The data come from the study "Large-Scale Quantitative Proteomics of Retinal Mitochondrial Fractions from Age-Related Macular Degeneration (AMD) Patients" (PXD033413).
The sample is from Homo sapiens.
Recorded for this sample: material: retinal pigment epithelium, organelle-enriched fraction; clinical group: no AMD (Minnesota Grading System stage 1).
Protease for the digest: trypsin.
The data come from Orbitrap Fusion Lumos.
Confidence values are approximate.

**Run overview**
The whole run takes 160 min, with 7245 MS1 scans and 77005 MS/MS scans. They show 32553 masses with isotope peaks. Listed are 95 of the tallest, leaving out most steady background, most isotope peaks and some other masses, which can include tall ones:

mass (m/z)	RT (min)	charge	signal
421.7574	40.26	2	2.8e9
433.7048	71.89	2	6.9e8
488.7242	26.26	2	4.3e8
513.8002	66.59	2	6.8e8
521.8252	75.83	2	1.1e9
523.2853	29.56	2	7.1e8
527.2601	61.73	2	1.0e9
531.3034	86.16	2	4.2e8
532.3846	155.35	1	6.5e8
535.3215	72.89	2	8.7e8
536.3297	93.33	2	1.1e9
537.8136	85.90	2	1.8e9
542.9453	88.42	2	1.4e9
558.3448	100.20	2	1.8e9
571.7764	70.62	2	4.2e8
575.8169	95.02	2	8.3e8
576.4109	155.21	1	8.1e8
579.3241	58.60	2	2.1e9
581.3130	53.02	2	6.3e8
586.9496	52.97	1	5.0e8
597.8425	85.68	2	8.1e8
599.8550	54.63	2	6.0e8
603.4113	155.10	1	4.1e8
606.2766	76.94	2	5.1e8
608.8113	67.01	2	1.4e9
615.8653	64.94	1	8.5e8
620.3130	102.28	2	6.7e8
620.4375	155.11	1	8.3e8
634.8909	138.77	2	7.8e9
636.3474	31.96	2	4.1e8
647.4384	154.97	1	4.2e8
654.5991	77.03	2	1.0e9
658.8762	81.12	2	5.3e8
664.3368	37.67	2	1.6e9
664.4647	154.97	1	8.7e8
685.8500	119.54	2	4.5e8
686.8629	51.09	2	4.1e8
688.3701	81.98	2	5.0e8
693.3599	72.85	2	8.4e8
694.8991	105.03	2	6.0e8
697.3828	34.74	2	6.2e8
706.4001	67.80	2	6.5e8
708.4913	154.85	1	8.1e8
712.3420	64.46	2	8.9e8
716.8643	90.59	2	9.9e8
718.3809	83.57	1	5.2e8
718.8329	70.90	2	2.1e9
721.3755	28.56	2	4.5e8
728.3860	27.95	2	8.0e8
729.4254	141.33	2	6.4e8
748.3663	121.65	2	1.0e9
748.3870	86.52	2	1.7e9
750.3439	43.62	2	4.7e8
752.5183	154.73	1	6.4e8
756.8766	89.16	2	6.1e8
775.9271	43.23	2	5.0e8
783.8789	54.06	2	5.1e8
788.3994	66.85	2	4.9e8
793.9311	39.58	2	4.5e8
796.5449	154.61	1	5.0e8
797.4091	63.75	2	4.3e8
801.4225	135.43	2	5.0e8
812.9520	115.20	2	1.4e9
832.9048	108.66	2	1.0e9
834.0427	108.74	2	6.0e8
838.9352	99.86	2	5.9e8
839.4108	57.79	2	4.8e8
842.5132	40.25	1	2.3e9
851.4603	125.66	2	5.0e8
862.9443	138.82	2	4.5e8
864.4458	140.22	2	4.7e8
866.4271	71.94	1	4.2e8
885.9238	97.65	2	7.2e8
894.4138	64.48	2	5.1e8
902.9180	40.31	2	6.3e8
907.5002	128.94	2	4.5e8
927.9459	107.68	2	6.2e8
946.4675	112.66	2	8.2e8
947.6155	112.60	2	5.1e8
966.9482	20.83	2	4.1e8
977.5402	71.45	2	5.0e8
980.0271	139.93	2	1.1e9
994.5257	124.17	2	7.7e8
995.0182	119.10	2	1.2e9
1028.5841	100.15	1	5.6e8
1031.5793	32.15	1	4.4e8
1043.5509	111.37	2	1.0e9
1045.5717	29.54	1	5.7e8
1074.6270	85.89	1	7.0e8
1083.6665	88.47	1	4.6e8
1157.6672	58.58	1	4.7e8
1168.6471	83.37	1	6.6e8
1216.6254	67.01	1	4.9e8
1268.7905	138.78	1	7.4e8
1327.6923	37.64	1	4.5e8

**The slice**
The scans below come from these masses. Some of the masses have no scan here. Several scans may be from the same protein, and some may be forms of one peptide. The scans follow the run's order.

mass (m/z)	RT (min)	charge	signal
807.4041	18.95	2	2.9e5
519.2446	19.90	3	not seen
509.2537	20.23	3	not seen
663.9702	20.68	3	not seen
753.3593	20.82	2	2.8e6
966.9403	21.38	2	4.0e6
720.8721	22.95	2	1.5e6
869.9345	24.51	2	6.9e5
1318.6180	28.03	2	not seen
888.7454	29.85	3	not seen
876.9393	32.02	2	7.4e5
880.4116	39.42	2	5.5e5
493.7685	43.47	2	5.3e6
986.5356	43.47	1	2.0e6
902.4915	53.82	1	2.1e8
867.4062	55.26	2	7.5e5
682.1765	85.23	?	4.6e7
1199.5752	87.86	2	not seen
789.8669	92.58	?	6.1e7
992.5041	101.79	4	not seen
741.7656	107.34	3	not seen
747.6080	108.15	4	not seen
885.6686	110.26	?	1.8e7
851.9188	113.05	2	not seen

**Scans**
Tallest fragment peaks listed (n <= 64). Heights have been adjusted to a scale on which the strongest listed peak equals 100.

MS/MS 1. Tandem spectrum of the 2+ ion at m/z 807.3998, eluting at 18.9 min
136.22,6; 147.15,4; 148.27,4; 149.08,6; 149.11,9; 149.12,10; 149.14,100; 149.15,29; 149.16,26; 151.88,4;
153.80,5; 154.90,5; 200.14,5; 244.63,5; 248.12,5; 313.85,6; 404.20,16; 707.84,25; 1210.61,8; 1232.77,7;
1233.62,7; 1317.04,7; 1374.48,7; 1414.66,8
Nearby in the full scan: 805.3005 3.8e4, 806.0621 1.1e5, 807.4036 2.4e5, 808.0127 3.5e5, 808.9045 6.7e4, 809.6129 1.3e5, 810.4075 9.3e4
Interpreted peaks: 200.14 b2; 404.20 y3; 707.84 y14^2; 1210.61 b13; 1414.66 y14
Interpretation: AKPTGSGKEEGPAPC[+57.0215]K
Estimated confidence: 60%
Runners-up: something else (40%)

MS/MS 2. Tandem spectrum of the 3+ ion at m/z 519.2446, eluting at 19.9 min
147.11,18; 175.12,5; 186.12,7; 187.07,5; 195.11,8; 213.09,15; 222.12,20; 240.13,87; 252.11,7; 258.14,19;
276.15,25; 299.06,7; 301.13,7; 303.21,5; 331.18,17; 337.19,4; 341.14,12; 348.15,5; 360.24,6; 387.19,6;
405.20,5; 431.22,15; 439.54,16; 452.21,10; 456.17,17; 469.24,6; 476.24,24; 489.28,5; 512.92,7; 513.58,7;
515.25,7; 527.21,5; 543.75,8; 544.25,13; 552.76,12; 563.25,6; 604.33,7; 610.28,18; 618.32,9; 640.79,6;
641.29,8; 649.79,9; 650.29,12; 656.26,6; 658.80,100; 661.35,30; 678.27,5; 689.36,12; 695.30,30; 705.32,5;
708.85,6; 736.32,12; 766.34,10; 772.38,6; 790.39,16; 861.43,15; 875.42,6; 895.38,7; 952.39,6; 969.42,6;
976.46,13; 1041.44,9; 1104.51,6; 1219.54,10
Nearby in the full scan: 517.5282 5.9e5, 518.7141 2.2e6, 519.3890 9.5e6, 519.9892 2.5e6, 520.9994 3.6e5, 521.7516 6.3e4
Interpreted peaks: 147.11 y1; 186.12 internal GK; 187.07 internal DA; 213.09 internal PD; 222.12 b2-H2O; 240.13 b2; 258.14 y2-H2O; 276.15 y2; 331.18 y6^2; 337.19 b3; 341.14 internal PDQ; 348.15 b6^2; 387.19 y3-H2O; 405.20 y3; 431.22 y8^2; 439.54 y12^3; 452.21 b4; 456.17 internal PDQD; 469.24 internal KPDQ; 476.24 y4; 527.21 internal PDQDA; 543.75 y10-H2O^2; 544.25 y10-NH3^2; 552.76 y10^2; 563.25 b5-NH3; 604.33 y5; 610.28 y11^2; 640.79 b12^2; 641.29 b12^2 iso1; 649.79 y12-H2O^2; 650.29 y12-NH3^2; 656.26 internal PDQDAE; 658.80 y12^2; 661.35 y6; 678.27 b6-NH3; 695.30 b6; 705.32 b13^2; 766.34 b7; 772.38 y7-H2O; 790.39 y7; 861.43 y8; 895.38 b8; 952.39 b9; 976.46 y9; 1104.51 y10; 1219.54 y11
Interpretation: [-18.0106]-EKPDQDAEGKAEEK
Estimated confidence: 75%
Runners-up: something else (25%)

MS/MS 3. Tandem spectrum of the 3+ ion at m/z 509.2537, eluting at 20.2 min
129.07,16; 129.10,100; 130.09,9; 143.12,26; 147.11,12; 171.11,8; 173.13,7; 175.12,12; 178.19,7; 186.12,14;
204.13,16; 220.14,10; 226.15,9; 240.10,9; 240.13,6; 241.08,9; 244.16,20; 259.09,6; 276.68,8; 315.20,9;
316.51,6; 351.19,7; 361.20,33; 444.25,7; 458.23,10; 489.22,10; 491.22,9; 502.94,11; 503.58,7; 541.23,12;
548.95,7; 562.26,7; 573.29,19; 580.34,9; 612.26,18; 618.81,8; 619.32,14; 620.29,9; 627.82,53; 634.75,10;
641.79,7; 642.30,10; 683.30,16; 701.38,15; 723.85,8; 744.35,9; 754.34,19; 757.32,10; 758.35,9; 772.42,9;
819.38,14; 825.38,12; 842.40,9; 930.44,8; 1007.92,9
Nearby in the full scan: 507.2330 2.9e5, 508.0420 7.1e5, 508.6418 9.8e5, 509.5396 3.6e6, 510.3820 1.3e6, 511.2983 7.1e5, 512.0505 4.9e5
Interpreted peaks: 129.10 y1-H2O; 130.09 y1-NH3; 147.11 y1; 226.15 y2-H2O; 244.16 y2; 315.20 y3; 351.19 y6^2; 444.25 y4; 503.58 p-NH3^3; 541.23 b5; 573.29 y5; 612.26 b6; 641.79 b13^2; 642.30 b13^2 iso1; 683.30 b7; 701.38 y6; 754.34 b8; 772.42 y7; 825.38 b9
Interpretation: [-18.0106]-EGEKDAAAAKEEAPK
Estimated confidence: 65%
Runners-up: something else (35%)

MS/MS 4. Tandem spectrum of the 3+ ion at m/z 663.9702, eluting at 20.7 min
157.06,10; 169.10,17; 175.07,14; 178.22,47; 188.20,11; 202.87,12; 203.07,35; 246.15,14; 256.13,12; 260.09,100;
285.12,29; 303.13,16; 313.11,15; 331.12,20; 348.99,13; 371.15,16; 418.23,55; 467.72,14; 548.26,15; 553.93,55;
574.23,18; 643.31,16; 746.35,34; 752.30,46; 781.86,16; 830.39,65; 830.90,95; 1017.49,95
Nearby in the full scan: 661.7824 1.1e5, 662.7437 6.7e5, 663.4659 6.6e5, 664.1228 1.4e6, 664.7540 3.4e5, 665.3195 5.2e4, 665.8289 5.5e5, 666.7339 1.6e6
Interpreted peaks: 169.10 internal AP; 175.07 a2; 203.07 b2; 256.13 internal PAS; 260.09 b3; 303.13 a4; 313.11 b4-H2O; 331.12 b4; 371.15 internal PASD; 418.23 y4; 643.31 internal PASDSK[+57.0215]; 746.35 y15^2; 781.86 y16^2; 830.39 y17^2; 830.90 y17^2 iso1; 1017.49 y11
Interpretation: SDGAPASDSK[+57.0215]PGSSEAAPSSK
Estimated confidence: 35%
Runners-up: SDGAPASD[+57.0215]SKPGSSEAAPSSK (5%); something else (60%)

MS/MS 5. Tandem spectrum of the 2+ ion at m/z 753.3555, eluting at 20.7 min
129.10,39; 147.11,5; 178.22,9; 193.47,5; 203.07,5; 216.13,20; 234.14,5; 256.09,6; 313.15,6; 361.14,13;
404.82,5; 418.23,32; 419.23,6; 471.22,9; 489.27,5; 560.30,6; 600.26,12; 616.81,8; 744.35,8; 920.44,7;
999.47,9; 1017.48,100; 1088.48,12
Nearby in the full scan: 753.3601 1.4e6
Interpreted peaks: 129.10 y1-H2O; 147.11 y1; 203.07 internal SD; 216.13 y2-H2O; 234.14 y2; 256.09 b3-H2O; 361.14 b4; 418.23 y4; 471.22 b5-H2O; 489.27 y5; 560.30 y6; 616.81 y13^2; 744.35 p-H2O^2; 920.44 y10; 999.47 y11-H2O; 1017.48 y11; 1088.48 b12
Interpretation: ASDSKPGSSEAAPSSK
Estimated confidence: 99%

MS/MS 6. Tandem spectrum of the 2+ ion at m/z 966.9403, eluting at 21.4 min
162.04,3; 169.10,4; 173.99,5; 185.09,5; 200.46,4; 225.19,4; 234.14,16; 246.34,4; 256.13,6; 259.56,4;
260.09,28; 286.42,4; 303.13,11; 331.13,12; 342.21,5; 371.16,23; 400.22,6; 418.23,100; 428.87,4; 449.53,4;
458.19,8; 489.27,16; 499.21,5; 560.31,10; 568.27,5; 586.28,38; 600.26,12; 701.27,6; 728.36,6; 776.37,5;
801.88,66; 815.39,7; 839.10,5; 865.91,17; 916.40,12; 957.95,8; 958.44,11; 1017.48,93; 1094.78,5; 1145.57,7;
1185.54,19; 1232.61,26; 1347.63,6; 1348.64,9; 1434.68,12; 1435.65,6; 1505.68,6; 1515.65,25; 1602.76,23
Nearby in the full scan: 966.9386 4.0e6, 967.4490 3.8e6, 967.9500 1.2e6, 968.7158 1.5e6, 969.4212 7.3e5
Against scan 5, the neutral mass is about 427.17 Da heavier. Shared peaks include scan 5's y2, y4, y5, y6 and y11. Shifted by that mass: that scan's b12 to 1515.65 (b17 here), y10 to 1347.63 (y14 here).
Interpreted peaks: 169.10 internal AP; 185.09 internal PS; 234.14 y2; 256.13 internal PAS; 260.09 b3; 303.13 a4; 331.13 b4; 371.16 internal PASD; 400.22 y4-H2O; 418.23 y4; 458.19 internal PASDS; 489.27 y5; 499.21 b6; 560.31 y6; 586.28 internal PASDSK; 701.27 b8; 776.37 y8; 801.88 y17^2; 865.91 y19^2; 916.40 b10; 958.44 p-NH3^2; 1017.48 y11; 1145.57 y12; 1232.61 y13; 1347.63 y14; 1348.64 y14 iso1; 1434.68 y15; 1515.65 b17; 1602.76 y17
Interpretation: SDGAPASDSKPGSSEAAPSSK
Estimated confidence: 99%

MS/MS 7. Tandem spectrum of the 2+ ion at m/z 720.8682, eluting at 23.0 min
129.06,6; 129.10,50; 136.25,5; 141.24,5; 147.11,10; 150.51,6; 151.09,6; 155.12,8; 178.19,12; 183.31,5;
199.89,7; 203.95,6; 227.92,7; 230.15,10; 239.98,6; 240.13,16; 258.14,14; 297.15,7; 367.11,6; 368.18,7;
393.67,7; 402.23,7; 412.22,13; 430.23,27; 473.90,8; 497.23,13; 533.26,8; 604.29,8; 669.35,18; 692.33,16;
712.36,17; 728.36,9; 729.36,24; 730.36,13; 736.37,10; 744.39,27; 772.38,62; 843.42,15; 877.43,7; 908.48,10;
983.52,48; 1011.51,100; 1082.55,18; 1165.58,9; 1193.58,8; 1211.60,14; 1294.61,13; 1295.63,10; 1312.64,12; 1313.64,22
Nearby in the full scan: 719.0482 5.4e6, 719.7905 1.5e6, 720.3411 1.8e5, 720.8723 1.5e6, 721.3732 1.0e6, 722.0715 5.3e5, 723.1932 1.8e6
Interpreted peaks: 129.10 y1-H2O; 147.11 y1; 230.15 b2; 240.13 internal APA; 258.14 y2-H2O; 402.23 a4; 412.22 b4-H2O; 430.23 b4; 497.23 internal PAAQE; 533.26 y4; 604.29 y5; 669.35 b7; 712.36 p-NH3^2; 772.38 y7; 843.42 y8; 908.48 b10; 1011.51 y10; 1082.55 y11; 1165.58 b12; 1193.58 y12-H2O; 1211.60 y12; 1294.61 b13; 1295.63 y13-NH3; 1312.64 y13
Interpretation: KTEAPAAPAAQET[+27.9949]K
Estimated confidence: 90%

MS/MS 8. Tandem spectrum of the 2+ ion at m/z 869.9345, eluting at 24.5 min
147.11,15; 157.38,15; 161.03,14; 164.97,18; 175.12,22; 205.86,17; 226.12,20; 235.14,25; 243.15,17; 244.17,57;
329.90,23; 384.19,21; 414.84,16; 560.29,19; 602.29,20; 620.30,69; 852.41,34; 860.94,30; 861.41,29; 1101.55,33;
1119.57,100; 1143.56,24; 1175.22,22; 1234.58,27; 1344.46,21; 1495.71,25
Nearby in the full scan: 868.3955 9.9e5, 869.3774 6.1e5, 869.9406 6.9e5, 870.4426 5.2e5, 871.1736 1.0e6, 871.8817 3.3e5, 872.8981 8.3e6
Interpreted peaks: 147.11 y1; 235.14 a2; 244.17 y2; 560.29 y10^2; 602.29 b5-H2O; 620.30 b5; 860.94 p-H2O^2; 861.41 p-NH3^2; 1101.55 y10-H2O; 1119.57 y10; 1143.56 b10; 1234.58 y11; 1495.71 b13
Interpretation: VYNKDPAHAFNHTPK
Estimated confidence: 90%

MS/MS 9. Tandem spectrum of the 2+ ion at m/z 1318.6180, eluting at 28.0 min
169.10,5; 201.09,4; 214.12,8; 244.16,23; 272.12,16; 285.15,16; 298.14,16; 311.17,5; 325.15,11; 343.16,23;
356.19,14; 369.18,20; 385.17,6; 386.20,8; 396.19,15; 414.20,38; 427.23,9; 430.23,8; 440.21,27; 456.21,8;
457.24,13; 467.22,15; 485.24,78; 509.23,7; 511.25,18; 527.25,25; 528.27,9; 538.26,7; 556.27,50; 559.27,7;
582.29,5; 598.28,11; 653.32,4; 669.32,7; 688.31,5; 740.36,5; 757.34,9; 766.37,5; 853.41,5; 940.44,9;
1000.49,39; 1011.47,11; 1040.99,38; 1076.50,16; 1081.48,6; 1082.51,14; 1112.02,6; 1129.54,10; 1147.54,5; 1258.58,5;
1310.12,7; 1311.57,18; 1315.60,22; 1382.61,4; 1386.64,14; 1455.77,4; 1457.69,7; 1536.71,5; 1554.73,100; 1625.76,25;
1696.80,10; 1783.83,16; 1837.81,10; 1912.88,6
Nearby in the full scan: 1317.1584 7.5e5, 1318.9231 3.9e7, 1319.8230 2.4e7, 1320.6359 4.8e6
Interpreted peaks: 169.10 internal AP; 201.09 internal AE; 214.12 internal AAA; 244.16 y2; 272.12 b3; 285.15 internal AAAA; 298.14 internal PAE; 311.17 internal AAAP; 325.15 b4-H2O; 343.16 b4; 369.18 internal APAE; 385.17 internal PAES; 386.20 a5; 396.19 b5-H2O; 414.20 b5; 430.23 y4; 456.21 internal PAESA; 457.24 a6; 467.22 b6-H2O; 485.24 b6; 527.25 internal PAESAA; 538.26 b7-H2O; 556.27 b7; 559.27 y5; 653.32 b8; 688.31 y6; 853.41 b10; 940.44 b11; 1000.49 y9; 1011.47 b12; 1040.99 y21^2; 1076.50 y22^2; 1082.51 b13; 1112.02 y23^2; 1129.54 y10; 1147.54 y24^2; 1258.58 y11; 1310.12 p-NH3^2; 1315.60 y12; 1386.64 y13; 1536.71 y15-H2O; 1554.73 y15; 1625.76 y16; 1696.80 y17; 1783.83 y18; 1912.88 y19
Interpretation: AAEAAAAPAESAAPAAGEEPSKEEGEPK
Estimated confidence: 99%

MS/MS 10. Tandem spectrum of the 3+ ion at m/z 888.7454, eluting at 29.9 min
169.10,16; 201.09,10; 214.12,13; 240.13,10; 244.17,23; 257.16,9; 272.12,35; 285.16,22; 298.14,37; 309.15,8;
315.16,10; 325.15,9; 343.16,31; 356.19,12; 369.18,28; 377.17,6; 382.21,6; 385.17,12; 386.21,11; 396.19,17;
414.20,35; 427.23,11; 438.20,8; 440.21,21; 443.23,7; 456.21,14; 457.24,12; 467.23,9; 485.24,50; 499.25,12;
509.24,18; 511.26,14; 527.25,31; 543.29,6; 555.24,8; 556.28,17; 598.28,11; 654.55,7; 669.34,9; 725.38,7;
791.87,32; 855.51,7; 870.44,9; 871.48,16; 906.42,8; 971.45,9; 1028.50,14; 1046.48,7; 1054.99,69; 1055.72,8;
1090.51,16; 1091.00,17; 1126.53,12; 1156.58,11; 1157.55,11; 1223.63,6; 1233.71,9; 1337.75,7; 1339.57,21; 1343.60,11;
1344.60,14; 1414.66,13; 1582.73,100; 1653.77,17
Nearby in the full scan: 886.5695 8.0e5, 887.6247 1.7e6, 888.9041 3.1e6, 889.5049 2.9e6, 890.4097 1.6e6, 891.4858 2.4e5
Interpreted peaks: 169.10 internal AP; 201.09 internal AE; 214.12 internal AAA; 240.13 internal AAP; 244.17 y2; 272.12 b3; 285.16 internal AAAA; 298.14 internal PAE; 325.15 b4-H2O; 343.16 b4; 369.18 internal APAE; 385.17 internal PAES; 386.21 a5; 396.19 b5-H2O; 414.20 b5; 456.21 internal PAESA; 457.24 a6; 467.23 b6-H2O; 485.24 b6; 527.25 internal PAESAA; 555.24 internal PAAGEE; 556.28 b7; 791.87 y15^2; 906.42 y18^2; 1028.50 y9; 1046.48 y21-NH3^2; 1054.99 y21^2; 1090.51 y22^2; 1157.55 y10; 1343.60 y12; 1344.60 y12 iso1; 1414.66 y13; 1582.73 y15; 1653.77 y16
Interpretation: AAEAAAAPAESAAPAAGEEPS[+27.9949]KEEGEPK
Estimated confidence: 35%
Runners-up: something else (65%)

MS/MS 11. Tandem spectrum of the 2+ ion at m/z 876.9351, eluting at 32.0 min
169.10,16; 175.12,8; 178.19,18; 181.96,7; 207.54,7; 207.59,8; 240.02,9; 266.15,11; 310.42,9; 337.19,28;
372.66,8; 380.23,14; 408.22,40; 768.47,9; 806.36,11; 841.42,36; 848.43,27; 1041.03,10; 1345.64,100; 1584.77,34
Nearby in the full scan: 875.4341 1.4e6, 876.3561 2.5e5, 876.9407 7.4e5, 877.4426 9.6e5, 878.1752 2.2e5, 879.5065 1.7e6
Interpreted peaks: 169.10 b2; 175.12 y1; 266.15 b3; 337.19 b4; 380.23 a5; 408.22 b5; 841.42 y18^2; 848.43 y9; 1345.64 y14; 1584.77 y17
Interpretation: APPAAPAAEEPGNPGGPPR
Estimated confidence: 90%

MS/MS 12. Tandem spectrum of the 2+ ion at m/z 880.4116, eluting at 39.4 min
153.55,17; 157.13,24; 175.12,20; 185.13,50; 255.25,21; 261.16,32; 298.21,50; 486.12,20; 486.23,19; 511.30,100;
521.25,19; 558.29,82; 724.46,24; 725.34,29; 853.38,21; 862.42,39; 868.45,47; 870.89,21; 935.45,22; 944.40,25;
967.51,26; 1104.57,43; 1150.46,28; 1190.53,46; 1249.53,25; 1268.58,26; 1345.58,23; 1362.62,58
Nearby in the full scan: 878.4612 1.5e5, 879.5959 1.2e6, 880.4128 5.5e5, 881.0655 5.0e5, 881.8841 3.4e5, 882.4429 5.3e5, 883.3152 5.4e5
Interpreted peaks: 175.12 y1; 511.30 y5; 725.34 y13^2; 868.45 y8; 967.51 y9; 1104.57 y10; 1150.46 b9; 1249.53 b10
Interpretation: YFANC[+57.0215]HVEEVPPAAR
Estimated confidence: 99%

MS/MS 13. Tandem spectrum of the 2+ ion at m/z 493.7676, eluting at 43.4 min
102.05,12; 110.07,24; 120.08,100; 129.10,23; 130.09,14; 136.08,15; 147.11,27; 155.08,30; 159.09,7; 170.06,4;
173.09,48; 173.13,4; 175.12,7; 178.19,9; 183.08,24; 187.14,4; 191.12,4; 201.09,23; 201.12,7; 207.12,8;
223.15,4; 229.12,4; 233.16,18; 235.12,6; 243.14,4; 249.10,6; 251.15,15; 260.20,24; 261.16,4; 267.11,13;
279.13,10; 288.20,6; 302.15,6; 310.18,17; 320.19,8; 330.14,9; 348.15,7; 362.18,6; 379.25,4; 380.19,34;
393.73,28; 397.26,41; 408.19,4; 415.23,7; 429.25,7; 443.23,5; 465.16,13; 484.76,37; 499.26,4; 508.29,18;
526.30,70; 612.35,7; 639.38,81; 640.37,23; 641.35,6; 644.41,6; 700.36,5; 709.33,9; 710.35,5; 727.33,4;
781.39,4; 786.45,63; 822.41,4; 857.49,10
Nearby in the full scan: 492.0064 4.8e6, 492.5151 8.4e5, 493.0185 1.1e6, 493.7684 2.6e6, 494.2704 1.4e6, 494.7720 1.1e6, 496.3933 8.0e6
Interpreted peaks: 102.05 a1; 110.07 immonium H; 120.08 immonium F; 129.10 y1-H2O; 130.09 y1-NH3; 147.11 y1; 173.09 a2; 183.08 b2-H2O; 201.09 b2; 223.15 internal HL-CO; 233.16 internal FL-CO; 243.14 internal LE; 249.10 internal EH-H2O; 251.15 internal HL; 260.20 y2; 261.16 internal FL; 267.11 internal EH; 320.19 y5^2; 330.14 b3-H2O; 348.15 b3; 362.18 internal LEH-H2O; 380.19 internal LEH; 393.73 y6^2; 397.26 y3; 429.25 y7^2; 443.23 b4-H2O; 484.76 p-H2O^2; 508.29 y4-H2O; 526.30 y4; 639.38 y5; 709.33 b6-H2O; 727.33 b6; 786.45 y6; 822.41 b7-H2O; 857.49 y7
Interpretation: EAFLEHLK
Estimated confidence: 99%

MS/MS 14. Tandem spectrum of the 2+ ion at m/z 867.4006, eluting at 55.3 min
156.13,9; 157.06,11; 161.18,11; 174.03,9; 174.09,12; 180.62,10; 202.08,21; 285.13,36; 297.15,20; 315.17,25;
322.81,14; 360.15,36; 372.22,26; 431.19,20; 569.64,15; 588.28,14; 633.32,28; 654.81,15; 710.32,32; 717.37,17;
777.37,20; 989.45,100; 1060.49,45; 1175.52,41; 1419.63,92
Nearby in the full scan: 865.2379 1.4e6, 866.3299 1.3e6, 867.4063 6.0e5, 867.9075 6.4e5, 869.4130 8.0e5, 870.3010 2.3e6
Interpreted peaks: 174.09 a2; 202.08 b2; 297.15 b3-H2O; 315.17 b3; 360.15 internal PFD; 431.19 internal PFDA; 710.32 y13^2; 777.37 y7; 989.45 y9; 1060.49 y10; 1175.52 y11; 1419.63 y13
Interpretation: NSLPFDAPDSTQEGQK
Estimated confidence: 90%

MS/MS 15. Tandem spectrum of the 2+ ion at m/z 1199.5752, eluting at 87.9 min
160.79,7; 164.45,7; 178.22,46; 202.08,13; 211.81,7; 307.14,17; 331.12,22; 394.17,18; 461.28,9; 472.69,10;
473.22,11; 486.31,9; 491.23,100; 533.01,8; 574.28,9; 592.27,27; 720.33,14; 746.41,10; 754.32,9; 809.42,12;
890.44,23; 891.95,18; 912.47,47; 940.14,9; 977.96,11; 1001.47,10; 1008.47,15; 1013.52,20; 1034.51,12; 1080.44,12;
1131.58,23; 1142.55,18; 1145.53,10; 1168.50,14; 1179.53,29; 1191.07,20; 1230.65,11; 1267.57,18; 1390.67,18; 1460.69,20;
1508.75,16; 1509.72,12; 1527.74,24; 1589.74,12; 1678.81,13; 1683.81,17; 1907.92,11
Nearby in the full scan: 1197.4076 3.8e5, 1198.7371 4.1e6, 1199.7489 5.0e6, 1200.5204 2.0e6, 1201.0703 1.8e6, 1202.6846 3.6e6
Interpreted peaks: 202.08 b2; 307.14 y2; 331.12 b3; 394.17 y3; 473.22 y4-H2O; 491.23 y4; 592.27 y5; 720.33 y6; 890.44 y8; 891.95 y16^2; 1001.47 y9-NH3; 1008.47 b10; 1034.51 y19^2; 1131.58 y10; 1168.50 b11; 1191.07 p-NH3^2; 1230.65 y11; 1267.57 b12; 1390.67 y12; 1509.72 y13-H2O; 1527.74 y13; 1678.81 b16; 1683.81 y15; 1907.92 b18
Interpretation: SNELGDVGVHC[+57.0215]VLQGLQTPSC[+57.0215]K
Estimated confidence: 99%

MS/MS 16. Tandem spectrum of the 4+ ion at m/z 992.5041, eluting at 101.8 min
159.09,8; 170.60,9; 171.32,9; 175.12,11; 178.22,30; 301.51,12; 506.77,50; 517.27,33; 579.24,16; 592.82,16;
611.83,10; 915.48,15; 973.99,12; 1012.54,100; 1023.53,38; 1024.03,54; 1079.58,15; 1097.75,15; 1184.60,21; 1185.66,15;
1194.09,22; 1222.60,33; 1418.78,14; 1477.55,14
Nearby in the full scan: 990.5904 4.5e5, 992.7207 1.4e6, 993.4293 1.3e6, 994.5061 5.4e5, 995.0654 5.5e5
Interpreted peaks: 175.12 y1; 506.77 y10^2; 517.27 y5; 915.48 y9; 973.99 b19^2; 1012.54 y10; 1023.53 b20^2; 1024.03 b20^2 iso1; 1194.09 b23^2; 1222.60 b24^2
Interpretation: DSVASSSHIAQEASPRPLLVPDEGPTALEPPTSIPSASR
Estimated confidence: 60%
Runners-up: something else (40%)

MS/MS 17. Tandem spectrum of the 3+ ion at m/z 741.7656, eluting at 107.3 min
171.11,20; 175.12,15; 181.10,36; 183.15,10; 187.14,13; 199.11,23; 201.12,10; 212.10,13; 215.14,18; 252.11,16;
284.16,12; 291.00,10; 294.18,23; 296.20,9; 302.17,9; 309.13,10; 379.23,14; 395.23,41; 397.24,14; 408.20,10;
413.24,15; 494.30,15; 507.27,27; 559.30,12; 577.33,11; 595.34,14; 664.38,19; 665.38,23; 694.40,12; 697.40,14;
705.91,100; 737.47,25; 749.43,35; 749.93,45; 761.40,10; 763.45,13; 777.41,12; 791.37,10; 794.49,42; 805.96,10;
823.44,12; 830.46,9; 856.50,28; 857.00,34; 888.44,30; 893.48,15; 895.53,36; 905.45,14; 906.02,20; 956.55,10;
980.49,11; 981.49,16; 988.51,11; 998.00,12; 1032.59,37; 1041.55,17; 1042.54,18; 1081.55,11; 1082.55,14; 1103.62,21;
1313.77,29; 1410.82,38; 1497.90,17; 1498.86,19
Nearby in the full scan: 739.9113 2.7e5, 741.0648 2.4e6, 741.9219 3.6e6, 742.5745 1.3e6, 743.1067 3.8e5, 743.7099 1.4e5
Interpreted peaks: 171.11 a2; 175.12 y1; 181.10 b2-H2O; 187.14 internal TL-CO; 199.11 b2; 201.12 internal TV; 212.10 internal GPG; 215.14 internal TL; 284.16 internal TVT-H2O; 294.18 b3-H2O; 302.17 internal TVT; 379.23 internal PPLA; 395.23 b4-H2O; 413.24 b4; 494.30 b5-H2O; 595.34 b6-H2O; 697.40 y14-NH3^2; 705.91 y14^2; 737.47 y7; 749.43 y15^2; 749.93 y15^2 iso1; 794.49 y8; 805.96 y16^2; 856.50 y17^2; 857.00 y17^2 iso1; 895.53 y9; 906.02 y18^2; 956.55 y19^2; 1032.59 y10; 1103.62 y11; 1313.77 y13; 1410.82 y14
Interpretation: PTLTVTISPPLAHTGPGPVLVR
Estimated confidence: 99%

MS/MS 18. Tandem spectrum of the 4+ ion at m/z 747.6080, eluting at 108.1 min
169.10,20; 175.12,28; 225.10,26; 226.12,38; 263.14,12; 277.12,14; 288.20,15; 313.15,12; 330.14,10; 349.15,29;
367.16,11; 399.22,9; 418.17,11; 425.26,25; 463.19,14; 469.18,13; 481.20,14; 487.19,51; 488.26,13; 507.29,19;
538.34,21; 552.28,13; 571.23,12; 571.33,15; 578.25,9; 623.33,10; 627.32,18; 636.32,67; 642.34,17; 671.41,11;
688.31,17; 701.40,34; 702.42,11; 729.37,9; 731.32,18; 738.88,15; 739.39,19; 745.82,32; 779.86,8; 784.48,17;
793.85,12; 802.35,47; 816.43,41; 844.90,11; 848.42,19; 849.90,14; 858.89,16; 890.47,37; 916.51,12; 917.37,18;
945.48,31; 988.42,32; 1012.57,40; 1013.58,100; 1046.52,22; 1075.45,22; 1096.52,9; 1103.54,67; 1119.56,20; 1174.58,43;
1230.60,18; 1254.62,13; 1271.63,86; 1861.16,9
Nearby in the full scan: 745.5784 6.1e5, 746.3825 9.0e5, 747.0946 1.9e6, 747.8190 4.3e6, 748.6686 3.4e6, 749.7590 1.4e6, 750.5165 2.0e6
Interpreted peaks: 169.10 internal PA; 175.12 y1; 225.10 b2; 226.12 internal PAG; 288.20 y2; 425.26 y3; 469.18 b4-H2O; 487.19 b4; 538.34 y4; 552.28 y9^2; 627.32 y11-H2O^2; 636.32 y11^2; 688.31 b13^2; 701.40 y5; 731.32 b6; 745.82 b14^2; 793.85 b15-NH3^2; 802.35 b7; 816.43 y6; 849.90 b16-H2O^2; 858.89 b16^2; 917.37 b8; 945.48 y7; 988.42 b9; 1046.52 y8; 1075.45 b10; 1103.54 y9; 1174.58 y10; 1254.62 y11-NH3; 1271.63 y11
Interpretation: HSFDPFADASKGDDLLPAGTEDYIHIR
Estimated confidence: 99%

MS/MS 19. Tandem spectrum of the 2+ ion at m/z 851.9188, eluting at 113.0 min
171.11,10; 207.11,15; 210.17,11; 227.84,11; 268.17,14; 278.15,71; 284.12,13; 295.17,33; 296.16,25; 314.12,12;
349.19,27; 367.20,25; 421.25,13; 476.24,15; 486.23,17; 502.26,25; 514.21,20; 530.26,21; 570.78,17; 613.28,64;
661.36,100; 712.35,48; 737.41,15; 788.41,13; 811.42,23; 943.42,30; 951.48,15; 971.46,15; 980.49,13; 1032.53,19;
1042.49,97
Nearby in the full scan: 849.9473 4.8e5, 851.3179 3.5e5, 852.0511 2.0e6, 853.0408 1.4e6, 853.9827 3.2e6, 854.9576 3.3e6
Interpreted peaks: 268.17 b3; 278.15 internal PPT-H2O; 284.12 internal PAD; 295.17 y2; 296.16 internal PPT; 367.20 internal APPT; 514.21 internal PADTE; 530.26 internal PPTAY; 613.28 b6; 661.36 y6; 712.35 b7; 811.42 b8; 971.46 b9; 1042.49 b10
Interpretation: VPADTEVVC[+57.0215]APPTAYI
Estimated confidence: 90%

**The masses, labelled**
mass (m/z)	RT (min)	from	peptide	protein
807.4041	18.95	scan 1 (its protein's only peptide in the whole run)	AKPTGSGKEEGPAPC[+57.0215]K (uncertain)	RIOX2, if the peptide is right (rests on one peptide)
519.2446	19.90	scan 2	[-18.0106]-EKPDQDAEGKAEEK (uncertain)	BASP1, if the peptide is right
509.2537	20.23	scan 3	[-18.0106]-EGEKDAAAAKEEAPK (uncertain)	BASP1, if the peptide is right
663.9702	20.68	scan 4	SDGAPASDSK[+57.0215]PGSSEAAPSSK (only a guess)	BASP1, if the peptide is right
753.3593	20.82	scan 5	ASDSKPGSSEAAPSSK	BASP1
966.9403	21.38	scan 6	SDGAPASDSKPGSSEAAPSSK	BASP1
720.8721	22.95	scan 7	KTEAPAAPAAQET[+27.9949]K	BASP1
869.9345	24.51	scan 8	VYNKDPAHAFNHTPK	KIAA1217
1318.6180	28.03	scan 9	AAEAAAAPAESAAPAAGEEPSKEEGEPK	BASP1
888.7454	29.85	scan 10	AAEAAAAPAESAAPAAGEEPS[+27.9949]KEEGEPK (only a guess)	BASP1, if the peptide is right
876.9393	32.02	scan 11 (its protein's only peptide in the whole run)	APPAAPAAEEPGNPGGPPR	NHSL3 (rests on one peptide)
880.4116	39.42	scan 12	YFANC[+57.0215]HVEEVPPAAR	DHRS13
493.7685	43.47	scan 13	EAFLEHLK	KIAA1217
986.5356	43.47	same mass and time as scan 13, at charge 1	EAFLEHLK	KIAA1217
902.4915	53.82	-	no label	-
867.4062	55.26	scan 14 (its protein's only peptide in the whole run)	NSLPFDAPDSTQEGQK	HYCC2 (rests on one peptide)
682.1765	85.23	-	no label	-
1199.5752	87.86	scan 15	SNELGDVGVHC[+57.0215]VLQGLQTPSC[+57.0215]K	RNH1
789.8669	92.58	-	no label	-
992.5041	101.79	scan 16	DSVASSSHIAQEASPRPLLVPDEGPTALEPPTSIPSASR (uncertain)	KIAA1217, if the peptide is right
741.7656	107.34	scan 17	PTLTVTISPPLAHTGPGPVLVR	LIPE
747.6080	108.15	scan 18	HSFDPFADASKGDDLLPAGTEDYIHIR	EIF1
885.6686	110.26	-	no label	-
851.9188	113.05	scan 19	VPADTEVVC[+57.0215]APPTAYI	TPI1

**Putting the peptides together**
- Scans 5, 6, 7 and 9: 4 peptides of Brain acid soluble protein 1 (BASP1, P80723). These scans cover residues 122-184 of its 227 residues. Scans 2, 3, 4 and 10 may belong here too.
- Scans 8 and 13: 2 peptides of Sickle tail protein homolog (KIAA1217, Q5T5P2). These scans cover residues 91-98 and 261-275 of its 1943 residues. Scan 16 may belong here too.